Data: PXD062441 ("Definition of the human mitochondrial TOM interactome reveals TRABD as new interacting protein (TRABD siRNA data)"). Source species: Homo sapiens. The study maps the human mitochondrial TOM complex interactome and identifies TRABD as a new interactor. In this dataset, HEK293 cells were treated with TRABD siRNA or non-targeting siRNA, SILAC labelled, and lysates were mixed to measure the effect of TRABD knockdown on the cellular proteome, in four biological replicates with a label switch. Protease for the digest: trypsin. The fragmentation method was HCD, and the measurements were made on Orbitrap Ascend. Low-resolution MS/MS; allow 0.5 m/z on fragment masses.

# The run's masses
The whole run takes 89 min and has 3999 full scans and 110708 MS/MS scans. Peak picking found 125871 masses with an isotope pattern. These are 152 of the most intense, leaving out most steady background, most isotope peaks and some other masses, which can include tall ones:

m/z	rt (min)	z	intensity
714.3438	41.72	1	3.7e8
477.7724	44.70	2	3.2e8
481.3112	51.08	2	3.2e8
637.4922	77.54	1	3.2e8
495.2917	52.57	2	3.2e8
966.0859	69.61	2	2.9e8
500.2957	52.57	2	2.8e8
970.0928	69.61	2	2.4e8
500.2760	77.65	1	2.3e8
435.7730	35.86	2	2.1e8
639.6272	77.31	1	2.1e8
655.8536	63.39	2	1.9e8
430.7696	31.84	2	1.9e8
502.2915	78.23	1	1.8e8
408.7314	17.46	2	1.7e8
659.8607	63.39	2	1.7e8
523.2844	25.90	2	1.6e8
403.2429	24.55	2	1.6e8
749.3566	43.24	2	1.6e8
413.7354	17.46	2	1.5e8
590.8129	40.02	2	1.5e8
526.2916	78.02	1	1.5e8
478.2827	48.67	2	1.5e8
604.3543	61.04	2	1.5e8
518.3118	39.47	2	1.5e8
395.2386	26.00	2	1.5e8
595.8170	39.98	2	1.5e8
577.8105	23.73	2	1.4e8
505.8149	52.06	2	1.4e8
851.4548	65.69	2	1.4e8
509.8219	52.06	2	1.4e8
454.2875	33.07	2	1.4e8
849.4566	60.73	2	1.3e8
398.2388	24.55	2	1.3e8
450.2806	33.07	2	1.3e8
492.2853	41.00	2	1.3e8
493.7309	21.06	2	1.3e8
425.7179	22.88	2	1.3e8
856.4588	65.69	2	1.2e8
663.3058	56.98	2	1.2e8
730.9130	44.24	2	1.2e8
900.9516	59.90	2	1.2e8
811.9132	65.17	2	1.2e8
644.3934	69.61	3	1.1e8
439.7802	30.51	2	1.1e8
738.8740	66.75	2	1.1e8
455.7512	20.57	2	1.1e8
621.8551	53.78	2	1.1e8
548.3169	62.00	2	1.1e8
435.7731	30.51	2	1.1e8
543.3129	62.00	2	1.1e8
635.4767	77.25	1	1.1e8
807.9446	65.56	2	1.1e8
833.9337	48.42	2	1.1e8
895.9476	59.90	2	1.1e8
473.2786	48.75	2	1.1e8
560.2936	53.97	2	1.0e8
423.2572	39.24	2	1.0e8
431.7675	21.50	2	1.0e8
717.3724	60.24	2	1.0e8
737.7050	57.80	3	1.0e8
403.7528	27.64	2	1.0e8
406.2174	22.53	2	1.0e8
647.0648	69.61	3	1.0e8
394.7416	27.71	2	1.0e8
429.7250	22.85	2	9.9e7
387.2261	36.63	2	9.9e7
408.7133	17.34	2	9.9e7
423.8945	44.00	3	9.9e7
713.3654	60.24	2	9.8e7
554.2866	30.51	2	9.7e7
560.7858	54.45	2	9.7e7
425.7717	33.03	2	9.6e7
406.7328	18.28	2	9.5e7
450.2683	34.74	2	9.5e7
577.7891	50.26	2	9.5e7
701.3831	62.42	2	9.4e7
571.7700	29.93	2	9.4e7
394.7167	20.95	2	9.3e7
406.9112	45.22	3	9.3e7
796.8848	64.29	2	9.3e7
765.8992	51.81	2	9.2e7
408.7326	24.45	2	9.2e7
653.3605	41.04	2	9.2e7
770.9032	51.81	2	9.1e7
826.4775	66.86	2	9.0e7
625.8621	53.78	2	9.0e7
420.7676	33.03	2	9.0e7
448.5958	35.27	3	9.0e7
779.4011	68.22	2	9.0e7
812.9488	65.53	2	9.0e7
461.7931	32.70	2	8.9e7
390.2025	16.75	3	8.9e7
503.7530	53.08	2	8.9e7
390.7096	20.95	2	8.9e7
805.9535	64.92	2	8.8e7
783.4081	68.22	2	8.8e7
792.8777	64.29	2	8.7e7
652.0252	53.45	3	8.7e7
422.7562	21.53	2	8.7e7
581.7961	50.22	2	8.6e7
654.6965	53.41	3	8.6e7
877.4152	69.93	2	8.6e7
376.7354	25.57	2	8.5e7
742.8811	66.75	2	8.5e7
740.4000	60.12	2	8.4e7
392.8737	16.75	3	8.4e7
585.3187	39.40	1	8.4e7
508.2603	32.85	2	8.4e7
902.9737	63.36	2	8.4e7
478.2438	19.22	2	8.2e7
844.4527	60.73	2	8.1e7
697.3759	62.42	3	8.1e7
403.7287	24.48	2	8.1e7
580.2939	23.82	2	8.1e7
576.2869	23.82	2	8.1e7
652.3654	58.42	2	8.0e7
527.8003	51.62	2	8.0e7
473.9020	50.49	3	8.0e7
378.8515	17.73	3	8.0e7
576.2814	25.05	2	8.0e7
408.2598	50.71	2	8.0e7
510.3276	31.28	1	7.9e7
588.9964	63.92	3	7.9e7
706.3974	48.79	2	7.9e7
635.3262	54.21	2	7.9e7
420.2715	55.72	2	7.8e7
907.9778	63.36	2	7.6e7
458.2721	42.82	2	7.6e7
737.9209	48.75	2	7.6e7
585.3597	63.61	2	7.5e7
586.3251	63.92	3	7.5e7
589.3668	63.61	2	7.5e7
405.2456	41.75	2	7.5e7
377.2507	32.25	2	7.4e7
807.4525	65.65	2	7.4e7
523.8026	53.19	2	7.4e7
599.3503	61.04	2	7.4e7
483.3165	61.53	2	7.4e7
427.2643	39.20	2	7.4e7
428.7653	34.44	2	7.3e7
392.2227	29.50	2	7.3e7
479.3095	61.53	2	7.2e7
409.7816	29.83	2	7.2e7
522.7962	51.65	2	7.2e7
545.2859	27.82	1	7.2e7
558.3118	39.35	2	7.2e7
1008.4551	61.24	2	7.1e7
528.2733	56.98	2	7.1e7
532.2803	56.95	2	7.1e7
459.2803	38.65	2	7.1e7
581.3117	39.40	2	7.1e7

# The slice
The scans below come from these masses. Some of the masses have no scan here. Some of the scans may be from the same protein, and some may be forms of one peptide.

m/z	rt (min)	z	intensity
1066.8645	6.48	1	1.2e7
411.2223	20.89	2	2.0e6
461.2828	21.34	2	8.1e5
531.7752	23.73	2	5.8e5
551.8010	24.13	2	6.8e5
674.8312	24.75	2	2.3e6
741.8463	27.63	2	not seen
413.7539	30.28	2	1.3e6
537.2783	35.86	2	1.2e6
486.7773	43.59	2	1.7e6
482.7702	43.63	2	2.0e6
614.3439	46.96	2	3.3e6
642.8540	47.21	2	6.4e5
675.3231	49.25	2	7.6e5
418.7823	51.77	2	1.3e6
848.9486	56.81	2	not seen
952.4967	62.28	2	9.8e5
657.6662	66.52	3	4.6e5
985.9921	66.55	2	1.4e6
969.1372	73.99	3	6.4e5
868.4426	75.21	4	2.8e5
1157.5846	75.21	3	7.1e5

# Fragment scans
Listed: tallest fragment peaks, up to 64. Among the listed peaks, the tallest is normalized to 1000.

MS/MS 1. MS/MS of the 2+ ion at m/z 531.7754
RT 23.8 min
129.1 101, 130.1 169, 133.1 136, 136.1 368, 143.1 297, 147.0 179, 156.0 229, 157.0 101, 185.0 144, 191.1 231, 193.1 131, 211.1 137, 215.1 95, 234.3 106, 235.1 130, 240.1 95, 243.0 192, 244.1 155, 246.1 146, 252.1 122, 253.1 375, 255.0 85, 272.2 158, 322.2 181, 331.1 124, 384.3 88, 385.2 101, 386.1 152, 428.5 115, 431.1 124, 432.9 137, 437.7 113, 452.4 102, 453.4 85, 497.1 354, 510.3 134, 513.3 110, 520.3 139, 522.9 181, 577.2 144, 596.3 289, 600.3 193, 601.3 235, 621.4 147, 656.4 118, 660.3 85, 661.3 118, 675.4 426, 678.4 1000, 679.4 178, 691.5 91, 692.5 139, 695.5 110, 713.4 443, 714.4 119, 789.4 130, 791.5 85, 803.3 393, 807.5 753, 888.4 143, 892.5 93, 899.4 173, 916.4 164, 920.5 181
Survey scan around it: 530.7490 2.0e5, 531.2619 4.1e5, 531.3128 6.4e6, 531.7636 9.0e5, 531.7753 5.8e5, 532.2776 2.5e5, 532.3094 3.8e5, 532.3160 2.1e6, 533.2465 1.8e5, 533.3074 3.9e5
Fragment assignments: 136.1: imm. Y | 143.1: b2 | 185.0: y1 | 385.2: b4 | 520.3: y4 | 522.9: precursor-H2O^2 | 596.3: b7-H2O | 621.4: y5 | 678.4: y6 | 679.4: y6 M+1 | 789.4: y7-H2O | 807.5: y7 | 920.5: y8
Interpretation: AALEGTATYR(+10.01), 99%

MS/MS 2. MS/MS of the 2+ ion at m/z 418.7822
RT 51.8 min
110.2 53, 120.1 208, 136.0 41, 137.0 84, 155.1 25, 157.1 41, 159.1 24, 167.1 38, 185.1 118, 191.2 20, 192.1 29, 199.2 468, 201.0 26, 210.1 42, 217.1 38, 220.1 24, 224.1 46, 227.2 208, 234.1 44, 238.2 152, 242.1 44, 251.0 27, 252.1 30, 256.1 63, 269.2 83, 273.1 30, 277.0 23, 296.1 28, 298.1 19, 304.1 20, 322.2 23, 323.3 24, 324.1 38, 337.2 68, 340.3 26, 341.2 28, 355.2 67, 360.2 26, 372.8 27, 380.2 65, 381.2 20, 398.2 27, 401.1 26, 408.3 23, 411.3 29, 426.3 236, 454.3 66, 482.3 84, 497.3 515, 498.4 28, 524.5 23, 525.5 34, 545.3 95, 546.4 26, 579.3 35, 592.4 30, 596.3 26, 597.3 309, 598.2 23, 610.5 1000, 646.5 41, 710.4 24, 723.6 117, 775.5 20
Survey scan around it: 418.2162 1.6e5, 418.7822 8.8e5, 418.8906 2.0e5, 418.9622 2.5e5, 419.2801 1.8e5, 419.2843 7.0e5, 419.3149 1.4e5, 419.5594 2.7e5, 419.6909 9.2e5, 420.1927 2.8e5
Fragment assignments: 167.1: y1-H2O | 185.1: y1 | 199.2: a2 | 224.1: y2-H2O | 227.2: b2 | 242.1: y2 | 322.2: b3-H2O | 337.2: y3-H2O | 340.3: b3 | 355.2: y3 | 411.3: b4 | 426.3: y4 | 482.3: b5 | 497.3: y5 | 498.4: y5 M+1 | 610.5: y6 | 723.6: y7
Interpretation: LLLAALGR(+10.01), 99%

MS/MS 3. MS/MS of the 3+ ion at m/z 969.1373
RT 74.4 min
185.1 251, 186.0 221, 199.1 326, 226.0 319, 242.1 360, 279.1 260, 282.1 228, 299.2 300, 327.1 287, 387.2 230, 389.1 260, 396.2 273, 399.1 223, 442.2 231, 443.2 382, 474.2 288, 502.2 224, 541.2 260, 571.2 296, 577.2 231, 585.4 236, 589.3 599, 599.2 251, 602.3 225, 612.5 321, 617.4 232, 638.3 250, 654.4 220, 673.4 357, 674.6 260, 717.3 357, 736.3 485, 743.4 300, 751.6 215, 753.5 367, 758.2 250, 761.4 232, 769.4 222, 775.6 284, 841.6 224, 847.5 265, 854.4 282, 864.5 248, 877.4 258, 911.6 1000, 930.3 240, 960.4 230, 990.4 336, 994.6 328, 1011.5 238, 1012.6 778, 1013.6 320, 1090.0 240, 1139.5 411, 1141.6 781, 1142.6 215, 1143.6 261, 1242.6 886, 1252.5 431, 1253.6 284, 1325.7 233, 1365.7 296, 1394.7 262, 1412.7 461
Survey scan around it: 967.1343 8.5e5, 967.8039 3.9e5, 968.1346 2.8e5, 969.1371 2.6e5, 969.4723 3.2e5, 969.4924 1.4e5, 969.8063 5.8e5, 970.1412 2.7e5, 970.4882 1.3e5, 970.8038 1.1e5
Fragment assignments: 199.1: y4^2 | 226.0: y2 | 396.2: y4 | 571.2: b5-H2O or y11^2 | 589.3: b5 | 638.3: y6 | 736.3: b6 | 753.5: y7 | 847.5: b7-NH3 | 854.4: y8 | 864.5: b7 | 911.6: y9 | 994.6: y10-H2O | 1012.6: y10 | 1013.6: y10 M+1 | 1139.5: b9 | 1141.6: y11 | 1142.6: y11 M+1 | 1242.6: y12 | 1252.5: b10 | 1253.6: b10 M+1 | 1365.7: b11 | 1394.7: y14-H2O | 1412.7: y14
Interpretation: FDPTQFQDC(+57.02)IIQGLTETGTDLEAVAK(+8.01), 99%

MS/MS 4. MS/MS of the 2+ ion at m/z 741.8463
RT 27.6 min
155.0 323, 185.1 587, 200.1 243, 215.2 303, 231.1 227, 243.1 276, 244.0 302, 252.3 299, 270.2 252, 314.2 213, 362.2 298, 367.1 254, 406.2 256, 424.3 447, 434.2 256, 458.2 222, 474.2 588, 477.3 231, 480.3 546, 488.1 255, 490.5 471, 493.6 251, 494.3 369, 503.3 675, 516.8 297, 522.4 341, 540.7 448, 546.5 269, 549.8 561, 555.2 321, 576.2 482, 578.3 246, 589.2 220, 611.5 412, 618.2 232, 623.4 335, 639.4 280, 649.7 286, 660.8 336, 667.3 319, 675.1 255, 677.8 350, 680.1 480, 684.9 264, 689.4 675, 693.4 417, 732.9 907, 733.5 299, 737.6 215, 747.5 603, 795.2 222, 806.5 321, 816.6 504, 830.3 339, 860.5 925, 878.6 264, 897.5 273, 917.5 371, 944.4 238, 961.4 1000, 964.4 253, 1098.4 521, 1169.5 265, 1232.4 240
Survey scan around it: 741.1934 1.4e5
Fragment assignments: 185.1: y1 | 215.2: a2 | 243.1: b2 | 314.2: b3 | 367.1: b4-H2O | 503.3: y4 | 522.4: b5 | 549.8: y9^2 | 618.2: y5 | 623.4: b6 | 732.9: precursor-H2O^2 | 747.5: y6 | 860.5: y7 | 944.4: y8-NH3 | 961.4: y8 | 1098.4: y9 | 1169.5: y10
Interpretation: LEAAHTLEDC(+57.02)ASR(+10.01), 99%

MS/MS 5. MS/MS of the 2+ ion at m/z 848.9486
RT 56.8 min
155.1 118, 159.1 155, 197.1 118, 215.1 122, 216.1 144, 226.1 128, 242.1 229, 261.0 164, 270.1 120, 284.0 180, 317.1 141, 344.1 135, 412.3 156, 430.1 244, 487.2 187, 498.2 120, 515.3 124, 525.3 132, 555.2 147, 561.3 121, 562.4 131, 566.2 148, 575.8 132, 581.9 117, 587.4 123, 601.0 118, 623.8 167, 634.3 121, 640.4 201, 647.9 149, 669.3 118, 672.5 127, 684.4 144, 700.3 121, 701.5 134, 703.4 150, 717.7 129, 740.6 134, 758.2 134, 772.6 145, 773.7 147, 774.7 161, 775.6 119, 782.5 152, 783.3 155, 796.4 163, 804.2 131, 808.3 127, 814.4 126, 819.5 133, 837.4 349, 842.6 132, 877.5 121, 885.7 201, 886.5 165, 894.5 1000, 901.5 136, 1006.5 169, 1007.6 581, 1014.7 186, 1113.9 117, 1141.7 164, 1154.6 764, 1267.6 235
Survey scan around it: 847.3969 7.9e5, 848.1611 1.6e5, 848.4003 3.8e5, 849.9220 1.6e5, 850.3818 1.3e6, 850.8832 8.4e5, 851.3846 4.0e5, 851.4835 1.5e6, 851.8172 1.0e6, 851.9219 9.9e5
Fragment assignments: 197.1: b2-H2O | 215.1: b2 | 430.1: b4 | 515.3: a5 | 525.3: b5-H2O | 837.4: y6 | 842.6: b8-H2O | 894.5: y7 | 1007.6: y8 | 1154.6: y9 | 1267.6: y10
Interpretation: ITSQIFIGPTYYQR(+10.01), 99%

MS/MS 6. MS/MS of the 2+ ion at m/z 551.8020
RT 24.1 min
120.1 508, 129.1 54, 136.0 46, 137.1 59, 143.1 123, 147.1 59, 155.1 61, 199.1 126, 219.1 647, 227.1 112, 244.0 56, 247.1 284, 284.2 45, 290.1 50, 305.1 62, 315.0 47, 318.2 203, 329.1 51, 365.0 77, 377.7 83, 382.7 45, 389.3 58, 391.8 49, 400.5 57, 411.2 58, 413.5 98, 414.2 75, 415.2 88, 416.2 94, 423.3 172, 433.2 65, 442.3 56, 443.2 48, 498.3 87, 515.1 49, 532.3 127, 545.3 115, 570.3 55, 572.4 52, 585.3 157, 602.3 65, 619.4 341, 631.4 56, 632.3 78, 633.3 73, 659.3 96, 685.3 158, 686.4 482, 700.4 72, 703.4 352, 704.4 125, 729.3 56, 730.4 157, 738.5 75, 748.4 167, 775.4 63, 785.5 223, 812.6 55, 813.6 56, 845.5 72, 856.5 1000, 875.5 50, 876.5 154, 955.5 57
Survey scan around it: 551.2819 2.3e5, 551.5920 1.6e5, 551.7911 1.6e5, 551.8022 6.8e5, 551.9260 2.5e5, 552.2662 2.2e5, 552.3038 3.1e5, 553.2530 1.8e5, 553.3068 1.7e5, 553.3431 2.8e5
Fragment assignments: 137.1: y1-H2O | 155.1: y1 | 219.1: a2 | 247.1: b2 | 290.1: a3 | 318.2: b3 | 389.3: a4 | 411.2: y4 | 498.3: y5 | 585.3: y6 | 686.4: y7 | 785.5: y8 | 856.5: y9 | 955.5: y10
Interpretation: FVAVTSSNAAK(+8.01), 99%

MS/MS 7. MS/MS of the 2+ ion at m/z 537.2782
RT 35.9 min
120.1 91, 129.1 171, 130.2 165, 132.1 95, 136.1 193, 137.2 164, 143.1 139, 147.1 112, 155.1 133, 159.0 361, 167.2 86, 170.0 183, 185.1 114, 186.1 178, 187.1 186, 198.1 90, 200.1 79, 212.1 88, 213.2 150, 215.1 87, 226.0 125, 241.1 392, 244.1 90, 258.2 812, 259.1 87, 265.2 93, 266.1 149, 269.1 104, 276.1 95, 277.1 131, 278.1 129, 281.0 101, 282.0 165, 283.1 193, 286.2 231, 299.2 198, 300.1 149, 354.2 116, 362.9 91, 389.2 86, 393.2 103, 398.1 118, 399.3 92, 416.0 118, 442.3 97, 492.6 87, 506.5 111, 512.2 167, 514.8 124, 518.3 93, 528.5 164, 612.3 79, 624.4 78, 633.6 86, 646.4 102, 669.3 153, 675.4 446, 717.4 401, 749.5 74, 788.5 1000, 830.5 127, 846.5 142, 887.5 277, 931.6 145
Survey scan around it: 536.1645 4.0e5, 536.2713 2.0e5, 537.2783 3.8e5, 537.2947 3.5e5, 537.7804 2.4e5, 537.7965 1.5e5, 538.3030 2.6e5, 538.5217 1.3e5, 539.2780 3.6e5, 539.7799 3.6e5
Fragment assignments: 136.1: imm. Y | 155.1: y1 | 258.2: a2 | 283.1: y2 | 286.2: b2 | 398.1: y3 | 399.3: b3 | 512.2: y4 | 528.5: precursor-H2O^2 | 675.4: y5 | 788.5: y6 | 887.5: y7
Interpretation: WVIYNDQK(+8.01), 99%

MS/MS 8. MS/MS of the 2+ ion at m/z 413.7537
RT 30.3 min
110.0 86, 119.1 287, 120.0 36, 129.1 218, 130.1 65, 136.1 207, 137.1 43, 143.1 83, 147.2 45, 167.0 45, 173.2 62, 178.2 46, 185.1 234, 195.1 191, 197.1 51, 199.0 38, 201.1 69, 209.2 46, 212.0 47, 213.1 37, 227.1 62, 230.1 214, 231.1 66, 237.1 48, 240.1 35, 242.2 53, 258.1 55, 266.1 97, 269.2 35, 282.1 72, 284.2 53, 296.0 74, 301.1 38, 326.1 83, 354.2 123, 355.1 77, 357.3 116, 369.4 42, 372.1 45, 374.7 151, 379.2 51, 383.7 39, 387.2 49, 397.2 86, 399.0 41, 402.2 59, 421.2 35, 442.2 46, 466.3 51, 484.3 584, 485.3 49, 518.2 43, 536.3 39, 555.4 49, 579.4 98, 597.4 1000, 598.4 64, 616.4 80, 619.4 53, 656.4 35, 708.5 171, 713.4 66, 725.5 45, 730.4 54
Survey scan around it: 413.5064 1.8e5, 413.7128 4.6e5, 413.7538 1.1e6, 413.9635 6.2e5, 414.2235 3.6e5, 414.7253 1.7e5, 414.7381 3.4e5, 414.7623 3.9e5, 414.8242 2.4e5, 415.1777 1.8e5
Fragment assignments: 185.1: y1 | 230.1: b2 | 266.1: y2-H2O | 284.2: y2 | 326.1: b3-NH3 | 354.2: y6-H2O^2 | 379.2: y3-H2O | 397.2: y3 | 402.2: a4 | 466.3: y4-H2O | 484.3: y4 | 485.3: y4 M+1 | 579.4: y5-H2O | 597.4: y5 | 598.4: y5 M+1 | 708.5: y6-NH3 | 725.5: y6
Interpretation: TQISLVR(+10.01), 99%

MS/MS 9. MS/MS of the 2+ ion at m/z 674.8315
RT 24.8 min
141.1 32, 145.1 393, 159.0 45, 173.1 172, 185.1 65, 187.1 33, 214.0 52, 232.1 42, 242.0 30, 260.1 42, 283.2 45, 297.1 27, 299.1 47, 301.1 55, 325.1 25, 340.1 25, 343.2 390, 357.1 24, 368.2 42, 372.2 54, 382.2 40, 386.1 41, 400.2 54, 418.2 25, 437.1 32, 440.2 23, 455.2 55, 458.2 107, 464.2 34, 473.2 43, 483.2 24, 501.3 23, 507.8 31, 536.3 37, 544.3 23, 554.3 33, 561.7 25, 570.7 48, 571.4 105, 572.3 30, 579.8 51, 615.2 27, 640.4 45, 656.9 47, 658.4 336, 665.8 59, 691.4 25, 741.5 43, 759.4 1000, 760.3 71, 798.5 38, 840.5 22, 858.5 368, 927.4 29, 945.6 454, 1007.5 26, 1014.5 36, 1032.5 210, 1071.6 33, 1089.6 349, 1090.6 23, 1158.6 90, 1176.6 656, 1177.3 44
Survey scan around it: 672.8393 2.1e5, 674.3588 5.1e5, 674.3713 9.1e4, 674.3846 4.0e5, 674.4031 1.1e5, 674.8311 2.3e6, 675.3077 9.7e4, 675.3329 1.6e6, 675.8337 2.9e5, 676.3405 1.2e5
Fragment assignments: 145.1: a2 | 173.1: b2 | 185.1: y1 | 232.1: a3 | 242.0: b3-H2O | 260.1: b3 | 325.1: y3-H2O | 343.2: y3 | 386.1: b5-H2O | 440.2: y4-H2O | 458.2: y4 | 473.2: b6-H2O | 554.3: y5-NH3 | 571.4: y5 | 640.4: y6-H2O | 658.4: y6 | 691.4: b8 | 741.5: y7-H2O | 759.4: y7 | 840.5: y8-H2O | 858.5: y8 | 927.4: y9-H2O | 945.6: y9 | 1014.5: y10-H2O | 1032.5: y10 | 1071.6: y11-H2O | 1089.6: y11 | 1090.6: y11 M+1 | 1158.6: y12-H2O | 1176.6: y12
Interpretation: TASGSSVTSLDGTR(+10.01), 99%

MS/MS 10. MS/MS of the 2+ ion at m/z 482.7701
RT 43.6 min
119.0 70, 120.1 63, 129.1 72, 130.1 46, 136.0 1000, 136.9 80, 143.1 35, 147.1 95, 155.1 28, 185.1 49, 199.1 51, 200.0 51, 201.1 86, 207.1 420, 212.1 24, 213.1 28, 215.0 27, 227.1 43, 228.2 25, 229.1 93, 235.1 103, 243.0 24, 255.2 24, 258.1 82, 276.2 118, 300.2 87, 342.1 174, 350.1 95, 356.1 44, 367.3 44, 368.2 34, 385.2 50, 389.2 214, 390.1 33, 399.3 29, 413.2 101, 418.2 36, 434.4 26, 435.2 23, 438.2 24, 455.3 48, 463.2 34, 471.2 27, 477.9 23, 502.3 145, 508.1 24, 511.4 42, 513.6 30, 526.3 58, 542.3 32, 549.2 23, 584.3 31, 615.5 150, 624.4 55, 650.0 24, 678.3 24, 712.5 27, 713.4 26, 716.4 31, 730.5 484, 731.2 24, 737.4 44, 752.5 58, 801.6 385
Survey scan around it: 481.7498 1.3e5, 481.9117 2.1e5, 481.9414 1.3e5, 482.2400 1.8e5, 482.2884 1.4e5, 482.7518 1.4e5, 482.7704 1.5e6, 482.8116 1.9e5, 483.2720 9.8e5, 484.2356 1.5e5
Fragment assignments: 129.1: y1-H2O | 147.1: y1 | 207.1: a2 | 235.1: b2 | 258.1: y2-H2O | 276.2: y2 | 350.1: b3 | 389.2: y3 | 390.1: y3 M+1 | 463.2: b4 | 502.3: y4 | 615.5: y5 | 712.5: y6-H2O | 730.5: y6 | 801.6: y7
Interpretation: YADLLLEK, 99%

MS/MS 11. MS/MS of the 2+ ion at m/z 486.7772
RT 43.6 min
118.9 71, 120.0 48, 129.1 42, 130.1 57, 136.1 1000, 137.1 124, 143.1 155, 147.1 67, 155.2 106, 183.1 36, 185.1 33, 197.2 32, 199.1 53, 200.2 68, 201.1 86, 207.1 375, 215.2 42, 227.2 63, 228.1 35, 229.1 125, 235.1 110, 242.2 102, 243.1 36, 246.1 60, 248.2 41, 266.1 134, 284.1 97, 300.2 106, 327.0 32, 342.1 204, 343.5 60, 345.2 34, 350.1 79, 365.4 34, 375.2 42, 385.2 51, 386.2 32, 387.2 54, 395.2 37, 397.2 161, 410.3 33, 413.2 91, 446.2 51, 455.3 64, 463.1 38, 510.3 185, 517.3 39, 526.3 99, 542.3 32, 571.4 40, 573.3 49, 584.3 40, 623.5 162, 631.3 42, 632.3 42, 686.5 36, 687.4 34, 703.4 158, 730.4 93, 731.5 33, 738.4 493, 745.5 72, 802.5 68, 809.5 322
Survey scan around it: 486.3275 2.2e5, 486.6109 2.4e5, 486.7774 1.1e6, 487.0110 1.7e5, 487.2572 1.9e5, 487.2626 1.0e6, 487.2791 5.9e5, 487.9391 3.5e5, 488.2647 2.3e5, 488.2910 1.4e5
Compared with scan 10, the neutral mass is about 8.01 Da heavier. The peaks in common include that scan's b2, b3 and b4. Moved by the same mass: scan 10's y1 to 155.2, y2 to 284.1, y3 to 397.2, y4 to 510.3, y5 to 623.5.
Fragment assignments: 155.2: y1 | 207.1: a2 | 235.1: b2 | 266.1: y2-H2O | 284.1: y2 | 350.1: b3 | 397.2: y3 | 463.1: b4 | 510.3: y4 | 623.5: y5 | 738.4: y6 | 809.5: y7
Interpretation: YADLLLEK(+8.01), 99%

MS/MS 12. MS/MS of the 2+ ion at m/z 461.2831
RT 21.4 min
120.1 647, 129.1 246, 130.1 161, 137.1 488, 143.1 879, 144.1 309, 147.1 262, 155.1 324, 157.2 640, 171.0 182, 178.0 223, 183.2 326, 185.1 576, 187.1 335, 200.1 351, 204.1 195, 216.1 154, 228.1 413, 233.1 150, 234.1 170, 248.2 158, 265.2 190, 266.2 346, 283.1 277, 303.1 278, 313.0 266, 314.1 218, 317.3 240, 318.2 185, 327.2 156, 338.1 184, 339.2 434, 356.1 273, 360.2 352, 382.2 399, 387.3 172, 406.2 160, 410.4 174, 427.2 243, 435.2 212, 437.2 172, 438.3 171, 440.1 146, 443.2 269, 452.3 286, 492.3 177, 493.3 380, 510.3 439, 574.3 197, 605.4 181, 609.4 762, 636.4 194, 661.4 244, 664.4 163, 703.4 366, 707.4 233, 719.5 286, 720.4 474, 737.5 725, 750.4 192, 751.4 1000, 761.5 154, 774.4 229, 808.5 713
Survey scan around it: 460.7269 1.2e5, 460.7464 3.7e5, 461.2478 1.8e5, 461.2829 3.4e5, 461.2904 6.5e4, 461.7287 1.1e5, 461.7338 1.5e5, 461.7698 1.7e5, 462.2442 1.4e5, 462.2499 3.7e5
Fragment assignments: 137.1: y1-H2O | 155.1: y1 | 157.2: a2 | 185.1: b2 | 265.2: y2-H2O | 283.1: y2 | 382.2: y3 | 452.3: precursor-H2O^2 | 510.3: y4 | 609.4: y5 | 737.5: y6 | 750.4: b7-NH3 | 808.5: y7
Interpretation: LAQVQVQK(+8.01), 99%

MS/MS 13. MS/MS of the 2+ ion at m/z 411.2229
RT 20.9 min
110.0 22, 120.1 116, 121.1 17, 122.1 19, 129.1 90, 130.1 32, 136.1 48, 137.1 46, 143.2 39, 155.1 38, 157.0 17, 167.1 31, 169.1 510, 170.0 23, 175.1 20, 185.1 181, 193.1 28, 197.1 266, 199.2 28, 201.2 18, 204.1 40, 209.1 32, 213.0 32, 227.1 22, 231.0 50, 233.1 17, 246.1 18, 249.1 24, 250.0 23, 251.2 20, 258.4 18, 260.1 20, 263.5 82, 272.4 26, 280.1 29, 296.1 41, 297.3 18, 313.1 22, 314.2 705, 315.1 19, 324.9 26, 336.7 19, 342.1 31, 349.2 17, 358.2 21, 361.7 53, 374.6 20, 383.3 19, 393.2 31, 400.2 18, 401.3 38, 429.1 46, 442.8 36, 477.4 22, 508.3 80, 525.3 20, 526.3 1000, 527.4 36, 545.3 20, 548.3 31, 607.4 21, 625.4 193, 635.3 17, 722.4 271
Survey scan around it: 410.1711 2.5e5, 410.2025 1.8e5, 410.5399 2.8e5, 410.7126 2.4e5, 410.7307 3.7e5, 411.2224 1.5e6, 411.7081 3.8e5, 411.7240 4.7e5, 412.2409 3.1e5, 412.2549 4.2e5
Fragment assignments: 167.1: y1-H2O | 169.1: a2 | 185.1: y1 | 197.1: b2 | 263.5: y4^2 | 314.2: y2 | 361.7: y6^2 | 393.2: b4 | 429.1: y3 | 508.3: b5 | 526.3: y4 | 527.4: y4 M+1 | 625.4: y5 | 722.4: y6
Interpretation: VPVPDER(+10.01), 99%

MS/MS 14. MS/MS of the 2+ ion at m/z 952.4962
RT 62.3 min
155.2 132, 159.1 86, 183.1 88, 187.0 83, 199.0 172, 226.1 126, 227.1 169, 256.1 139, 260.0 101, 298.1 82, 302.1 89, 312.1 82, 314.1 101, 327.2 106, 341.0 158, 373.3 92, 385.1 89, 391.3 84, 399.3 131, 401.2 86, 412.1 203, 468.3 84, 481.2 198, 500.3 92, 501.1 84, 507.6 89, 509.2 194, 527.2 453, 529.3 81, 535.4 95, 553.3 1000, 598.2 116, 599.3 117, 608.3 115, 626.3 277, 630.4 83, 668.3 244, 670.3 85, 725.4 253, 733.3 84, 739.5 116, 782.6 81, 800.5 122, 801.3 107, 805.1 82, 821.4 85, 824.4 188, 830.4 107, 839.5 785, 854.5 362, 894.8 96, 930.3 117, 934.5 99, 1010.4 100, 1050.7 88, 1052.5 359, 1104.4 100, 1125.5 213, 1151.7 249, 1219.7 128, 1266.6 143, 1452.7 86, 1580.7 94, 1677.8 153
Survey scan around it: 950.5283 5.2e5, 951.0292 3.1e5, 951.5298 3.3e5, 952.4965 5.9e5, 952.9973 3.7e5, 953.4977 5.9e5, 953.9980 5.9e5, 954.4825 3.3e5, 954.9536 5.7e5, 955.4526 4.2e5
Fragment assignments: 155.2: y1 | 159.1: imm. W | 227.1: b2 | 256.1: y2 | 327.2: y3 | 527.2: y9^2 | 535.4: y5-H2O | 553.3: y5 | 668.3: y6 | 725.4: a8 | 824.4: a9 | 839.5: y16^2 | 854.5: y7 | 1052.5: y9 | 1151.7: y10 | 1266.6: y11 | 1452.7: y13 | 1580.7: y15 | 1677.8: y16
Interpretation: IIPGADADVVVWDPEATK(+8.01), 99%

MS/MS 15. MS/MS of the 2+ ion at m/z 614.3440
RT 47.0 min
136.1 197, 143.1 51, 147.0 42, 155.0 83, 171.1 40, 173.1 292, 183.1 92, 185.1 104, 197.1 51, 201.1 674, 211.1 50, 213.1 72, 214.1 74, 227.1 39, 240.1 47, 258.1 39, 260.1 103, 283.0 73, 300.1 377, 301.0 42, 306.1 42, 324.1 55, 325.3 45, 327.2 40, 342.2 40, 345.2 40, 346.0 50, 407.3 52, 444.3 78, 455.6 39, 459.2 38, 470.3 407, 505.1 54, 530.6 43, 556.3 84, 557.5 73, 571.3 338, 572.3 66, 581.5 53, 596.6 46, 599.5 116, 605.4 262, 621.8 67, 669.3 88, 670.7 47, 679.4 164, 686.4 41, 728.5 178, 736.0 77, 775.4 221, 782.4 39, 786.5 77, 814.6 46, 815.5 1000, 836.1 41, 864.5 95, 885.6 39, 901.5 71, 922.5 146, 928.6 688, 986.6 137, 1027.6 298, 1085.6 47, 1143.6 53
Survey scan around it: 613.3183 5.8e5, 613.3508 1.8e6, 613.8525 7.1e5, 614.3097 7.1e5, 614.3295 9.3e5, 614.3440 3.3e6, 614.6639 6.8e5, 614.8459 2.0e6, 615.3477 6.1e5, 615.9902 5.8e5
Fragment assignments: 147.0: y1 | 173.1: a2 | 183.1: b2-H2O | 201.1: b2 | 260.1: y2 | 300.1: b3 | 470.3: y4 | 581.5: y5-H2O | 599.5: y5 | 605.4: precursor-H2O^2 | 728.5: y6 | 815.5: y7 | 928.6: y8 | 1027.6: y9
Interpretation: AEVLSEEPILK, 99%

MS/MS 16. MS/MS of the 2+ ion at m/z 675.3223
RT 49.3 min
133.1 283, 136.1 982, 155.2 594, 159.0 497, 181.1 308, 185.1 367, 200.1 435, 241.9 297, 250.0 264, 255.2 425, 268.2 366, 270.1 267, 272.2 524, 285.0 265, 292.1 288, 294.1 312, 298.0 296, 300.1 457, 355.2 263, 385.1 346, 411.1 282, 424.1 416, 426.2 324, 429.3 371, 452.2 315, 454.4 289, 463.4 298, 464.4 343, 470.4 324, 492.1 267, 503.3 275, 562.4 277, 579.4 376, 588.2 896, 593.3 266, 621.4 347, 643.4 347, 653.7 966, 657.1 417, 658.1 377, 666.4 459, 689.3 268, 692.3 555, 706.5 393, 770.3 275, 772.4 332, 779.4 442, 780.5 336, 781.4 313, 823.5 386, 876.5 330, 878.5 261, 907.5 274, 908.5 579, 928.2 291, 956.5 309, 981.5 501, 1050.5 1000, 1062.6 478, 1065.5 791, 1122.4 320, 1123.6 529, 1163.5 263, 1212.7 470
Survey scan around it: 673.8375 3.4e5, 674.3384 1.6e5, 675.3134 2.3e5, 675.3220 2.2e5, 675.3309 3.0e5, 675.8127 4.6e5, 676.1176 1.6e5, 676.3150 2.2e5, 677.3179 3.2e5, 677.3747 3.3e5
Fragment assignments: 185.1: y1 | 272.2: b3 | 492.1: y3 | 666.4: precursor-H2O^2 | 689.3: y5-NH3 | 706.5: y5 | 908.5: y7
Interpretation: SSPGLSDTIFC(+57.02)R(+10.01), 80%

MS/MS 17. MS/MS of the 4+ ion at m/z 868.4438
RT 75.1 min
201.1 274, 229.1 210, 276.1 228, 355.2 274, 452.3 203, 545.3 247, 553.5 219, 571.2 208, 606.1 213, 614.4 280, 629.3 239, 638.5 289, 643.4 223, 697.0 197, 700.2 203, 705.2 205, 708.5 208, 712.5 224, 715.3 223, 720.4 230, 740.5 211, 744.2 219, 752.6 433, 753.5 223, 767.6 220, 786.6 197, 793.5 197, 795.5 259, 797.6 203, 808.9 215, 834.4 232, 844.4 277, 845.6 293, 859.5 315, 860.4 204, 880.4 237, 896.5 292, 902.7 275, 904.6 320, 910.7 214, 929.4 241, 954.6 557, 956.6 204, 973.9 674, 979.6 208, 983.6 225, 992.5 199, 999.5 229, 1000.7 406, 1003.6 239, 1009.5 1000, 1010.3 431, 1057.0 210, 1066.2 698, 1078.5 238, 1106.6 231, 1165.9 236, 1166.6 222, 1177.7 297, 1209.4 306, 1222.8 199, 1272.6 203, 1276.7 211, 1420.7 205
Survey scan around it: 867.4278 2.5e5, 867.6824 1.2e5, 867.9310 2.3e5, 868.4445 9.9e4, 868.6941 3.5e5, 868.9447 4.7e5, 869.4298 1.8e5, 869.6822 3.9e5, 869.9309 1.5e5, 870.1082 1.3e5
Fragment assignments: 201.1: a2 | 229.1: b2 | 545.3: b5 | 614.4: b6-H2O or b11^2 | 715.3: b7-H2O | 752.6: y13^2 | 767.6: y6 | 808.9: y14^2 | 859.5: y15^2 | 896.5: b8 | 904.6: y7 | 973.9: y17^2 | 992.5: b9-NH3 | 1000.7: y18-H2O^2 | 1009.5: b9 or y18^2 | 1066.2: y19^2 | 1106.6: y9 | 1177.7: y10 | 1222.8: y22-H2O^2 | 1276.7: y11
Interpretation: LDTNTSTYLMSLLANDTLNIVASDHR(+10.01)PFTTK(+8.01), 99%

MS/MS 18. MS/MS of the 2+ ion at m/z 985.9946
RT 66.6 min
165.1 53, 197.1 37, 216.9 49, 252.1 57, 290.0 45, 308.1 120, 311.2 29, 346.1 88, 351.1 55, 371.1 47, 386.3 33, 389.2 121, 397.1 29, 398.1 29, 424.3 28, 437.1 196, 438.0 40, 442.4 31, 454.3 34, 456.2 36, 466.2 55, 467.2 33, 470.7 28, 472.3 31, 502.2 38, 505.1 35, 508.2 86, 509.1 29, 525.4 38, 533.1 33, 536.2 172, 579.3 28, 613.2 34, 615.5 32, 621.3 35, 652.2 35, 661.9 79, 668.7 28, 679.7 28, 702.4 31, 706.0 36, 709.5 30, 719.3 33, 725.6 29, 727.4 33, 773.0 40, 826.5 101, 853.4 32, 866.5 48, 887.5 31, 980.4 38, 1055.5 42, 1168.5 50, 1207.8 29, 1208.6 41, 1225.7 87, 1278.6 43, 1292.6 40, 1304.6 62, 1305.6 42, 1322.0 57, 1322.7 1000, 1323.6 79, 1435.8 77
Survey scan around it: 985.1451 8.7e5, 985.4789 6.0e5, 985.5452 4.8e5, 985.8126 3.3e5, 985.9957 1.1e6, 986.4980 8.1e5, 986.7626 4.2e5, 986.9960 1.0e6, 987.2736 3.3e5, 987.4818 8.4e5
Fragment assignments: 290.0: b2-H2O | 308.1: b2 | 437.1: b3 | 438.0: b3 M+1 | 508.2: a4 | 525.4: y4 | 536.2: b4 | 621.3: a5 | 661.9: y12^2 | 826.5: y7 | 1055.5: y9 | 1208.6: y11-NH3 | 1225.7: y11 | 1304.6: y12-H2O | 1322.7: y12 | 1323.6: y12 M+1 | 1435.8: y13
Interpretation: FC(+57.02)EVIPGLNDTAENLLR(+10.01), 99%

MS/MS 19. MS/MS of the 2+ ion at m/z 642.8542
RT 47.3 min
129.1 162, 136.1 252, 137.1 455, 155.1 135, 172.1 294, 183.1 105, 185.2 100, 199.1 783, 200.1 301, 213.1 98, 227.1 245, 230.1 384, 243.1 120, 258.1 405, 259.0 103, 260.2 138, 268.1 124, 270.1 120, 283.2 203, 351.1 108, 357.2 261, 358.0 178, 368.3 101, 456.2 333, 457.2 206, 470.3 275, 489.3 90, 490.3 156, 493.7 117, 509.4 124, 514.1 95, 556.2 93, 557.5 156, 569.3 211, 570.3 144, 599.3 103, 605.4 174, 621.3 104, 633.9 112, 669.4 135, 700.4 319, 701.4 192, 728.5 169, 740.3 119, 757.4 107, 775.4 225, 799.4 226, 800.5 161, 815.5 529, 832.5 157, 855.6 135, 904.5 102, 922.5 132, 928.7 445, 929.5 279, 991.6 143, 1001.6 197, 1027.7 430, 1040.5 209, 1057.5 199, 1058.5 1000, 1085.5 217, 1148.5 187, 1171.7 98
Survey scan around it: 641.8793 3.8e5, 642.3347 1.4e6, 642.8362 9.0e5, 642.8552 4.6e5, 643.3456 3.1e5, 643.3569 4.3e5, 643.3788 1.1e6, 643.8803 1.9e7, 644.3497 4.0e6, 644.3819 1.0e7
Relative to scan 15, the neutral mass is about 57.02 Da heavier. Shared peaks include that scan's y2, y5, y6, y7, y8 and y9. Shifted by that mass: that scan's b2 to 258.1, b3 to 357.2.
Fragment assignments: 129.1: b1 | 230.1: a2 | 258.1: b2 | 260.2: y2 | 357.2: b3 | 470.3: b4 or y4 | 557.5: b5 | 599.3: y5 | 633.9: precursor-H2O^2 | 728.5: y6 | 815.5: y7 | 928.7: y8 | 929.5: y8 M+1 | 1027.7: y9
Interpretation: (+57.02)-AEVLSEEPILK, 80%; or AE(+57.02)VLSEEPILK, 5%

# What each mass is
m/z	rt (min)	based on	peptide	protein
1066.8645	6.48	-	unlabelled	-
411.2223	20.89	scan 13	VPVPDER(+10.01)	OLA1
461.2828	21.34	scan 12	LAQVQVQK(+8.01)	EXOSC10
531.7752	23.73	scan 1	AALEGTATYR(+10.01)	HEBP1
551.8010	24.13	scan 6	FVAVTSSNAAK(+8.01)	DPYSL5
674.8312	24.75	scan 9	TASGSSVTSLDGTR(+10.01)	NDRG1
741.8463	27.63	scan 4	LEAAHTLEDC(+57.02)ASR(+10.01)	KLC2
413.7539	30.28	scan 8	TQISLVR(+10.01)	POLR2B
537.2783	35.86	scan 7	WVIYNDQK(+8.01)	USP5
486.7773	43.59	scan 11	YADLLLEK(+8.01)	CDC5L
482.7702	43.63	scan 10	YADLLLEK	CDC5L
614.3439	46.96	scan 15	AEVLSEEPILK	BZW1
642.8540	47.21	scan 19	(+57.02)-AEVLSEEPILK (site uncertain)	BZW1
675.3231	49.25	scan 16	SSPGLSDTIFC(+57.02)R(+10.01) (uncertain)	MINDY3, if the peptide is right
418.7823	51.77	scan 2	LLLAALGR(+10.01)	POLR2B
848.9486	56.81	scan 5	ITSQIFIGPTYYQR(+10.01)	POLR2B
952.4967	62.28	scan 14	IIPGADADVVVWDPEATK(+8.01)	DPYSL5
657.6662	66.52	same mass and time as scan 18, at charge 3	FC(+57.02)EVIPGLNDTAENLLR(+10.01)	ISYNA1
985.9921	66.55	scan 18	FC(+57.02)EVIPGLNDTAENLLR(+10.01)	ISYNA1
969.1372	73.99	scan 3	FDPTQFQDC(+57.02)IIQGLTETGTDLEAVAK(+8.01)	BZW1
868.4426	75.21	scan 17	LDTNTSTYLMSLLANDTLNIVASDHR(+10.01)PFTTK(+8.01)	DPYSL5
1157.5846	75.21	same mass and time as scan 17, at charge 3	LDTNTSTYLMSLLANDTLNIVASDHR(+10.01)PFTTK(+8.01)	DPYSL5

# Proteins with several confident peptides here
- Scans 2, 5 and 8: 3 peptides of DNA-directed RNA polymerase II subunit RPB2 (POLR2B, P30876). These scans cover residues 372-379, 1037-1050 and 1144-1150 of its 1174 residues.
- Scans 3, 15 and 19: 2 peptides of eIF5-mimic protein 2 (BZW1, Q7L1Q6). These scans cover residues 27-52 and 369-379 of its 419 residues.
- Scans 6, 14 and 17: 3 peptides of Dihydropyrimidinase-related protein 5 (DPYSL5, Q9BPU6). These scans cover residues 302-332, 373-383 and 394-411 of its 564 residues.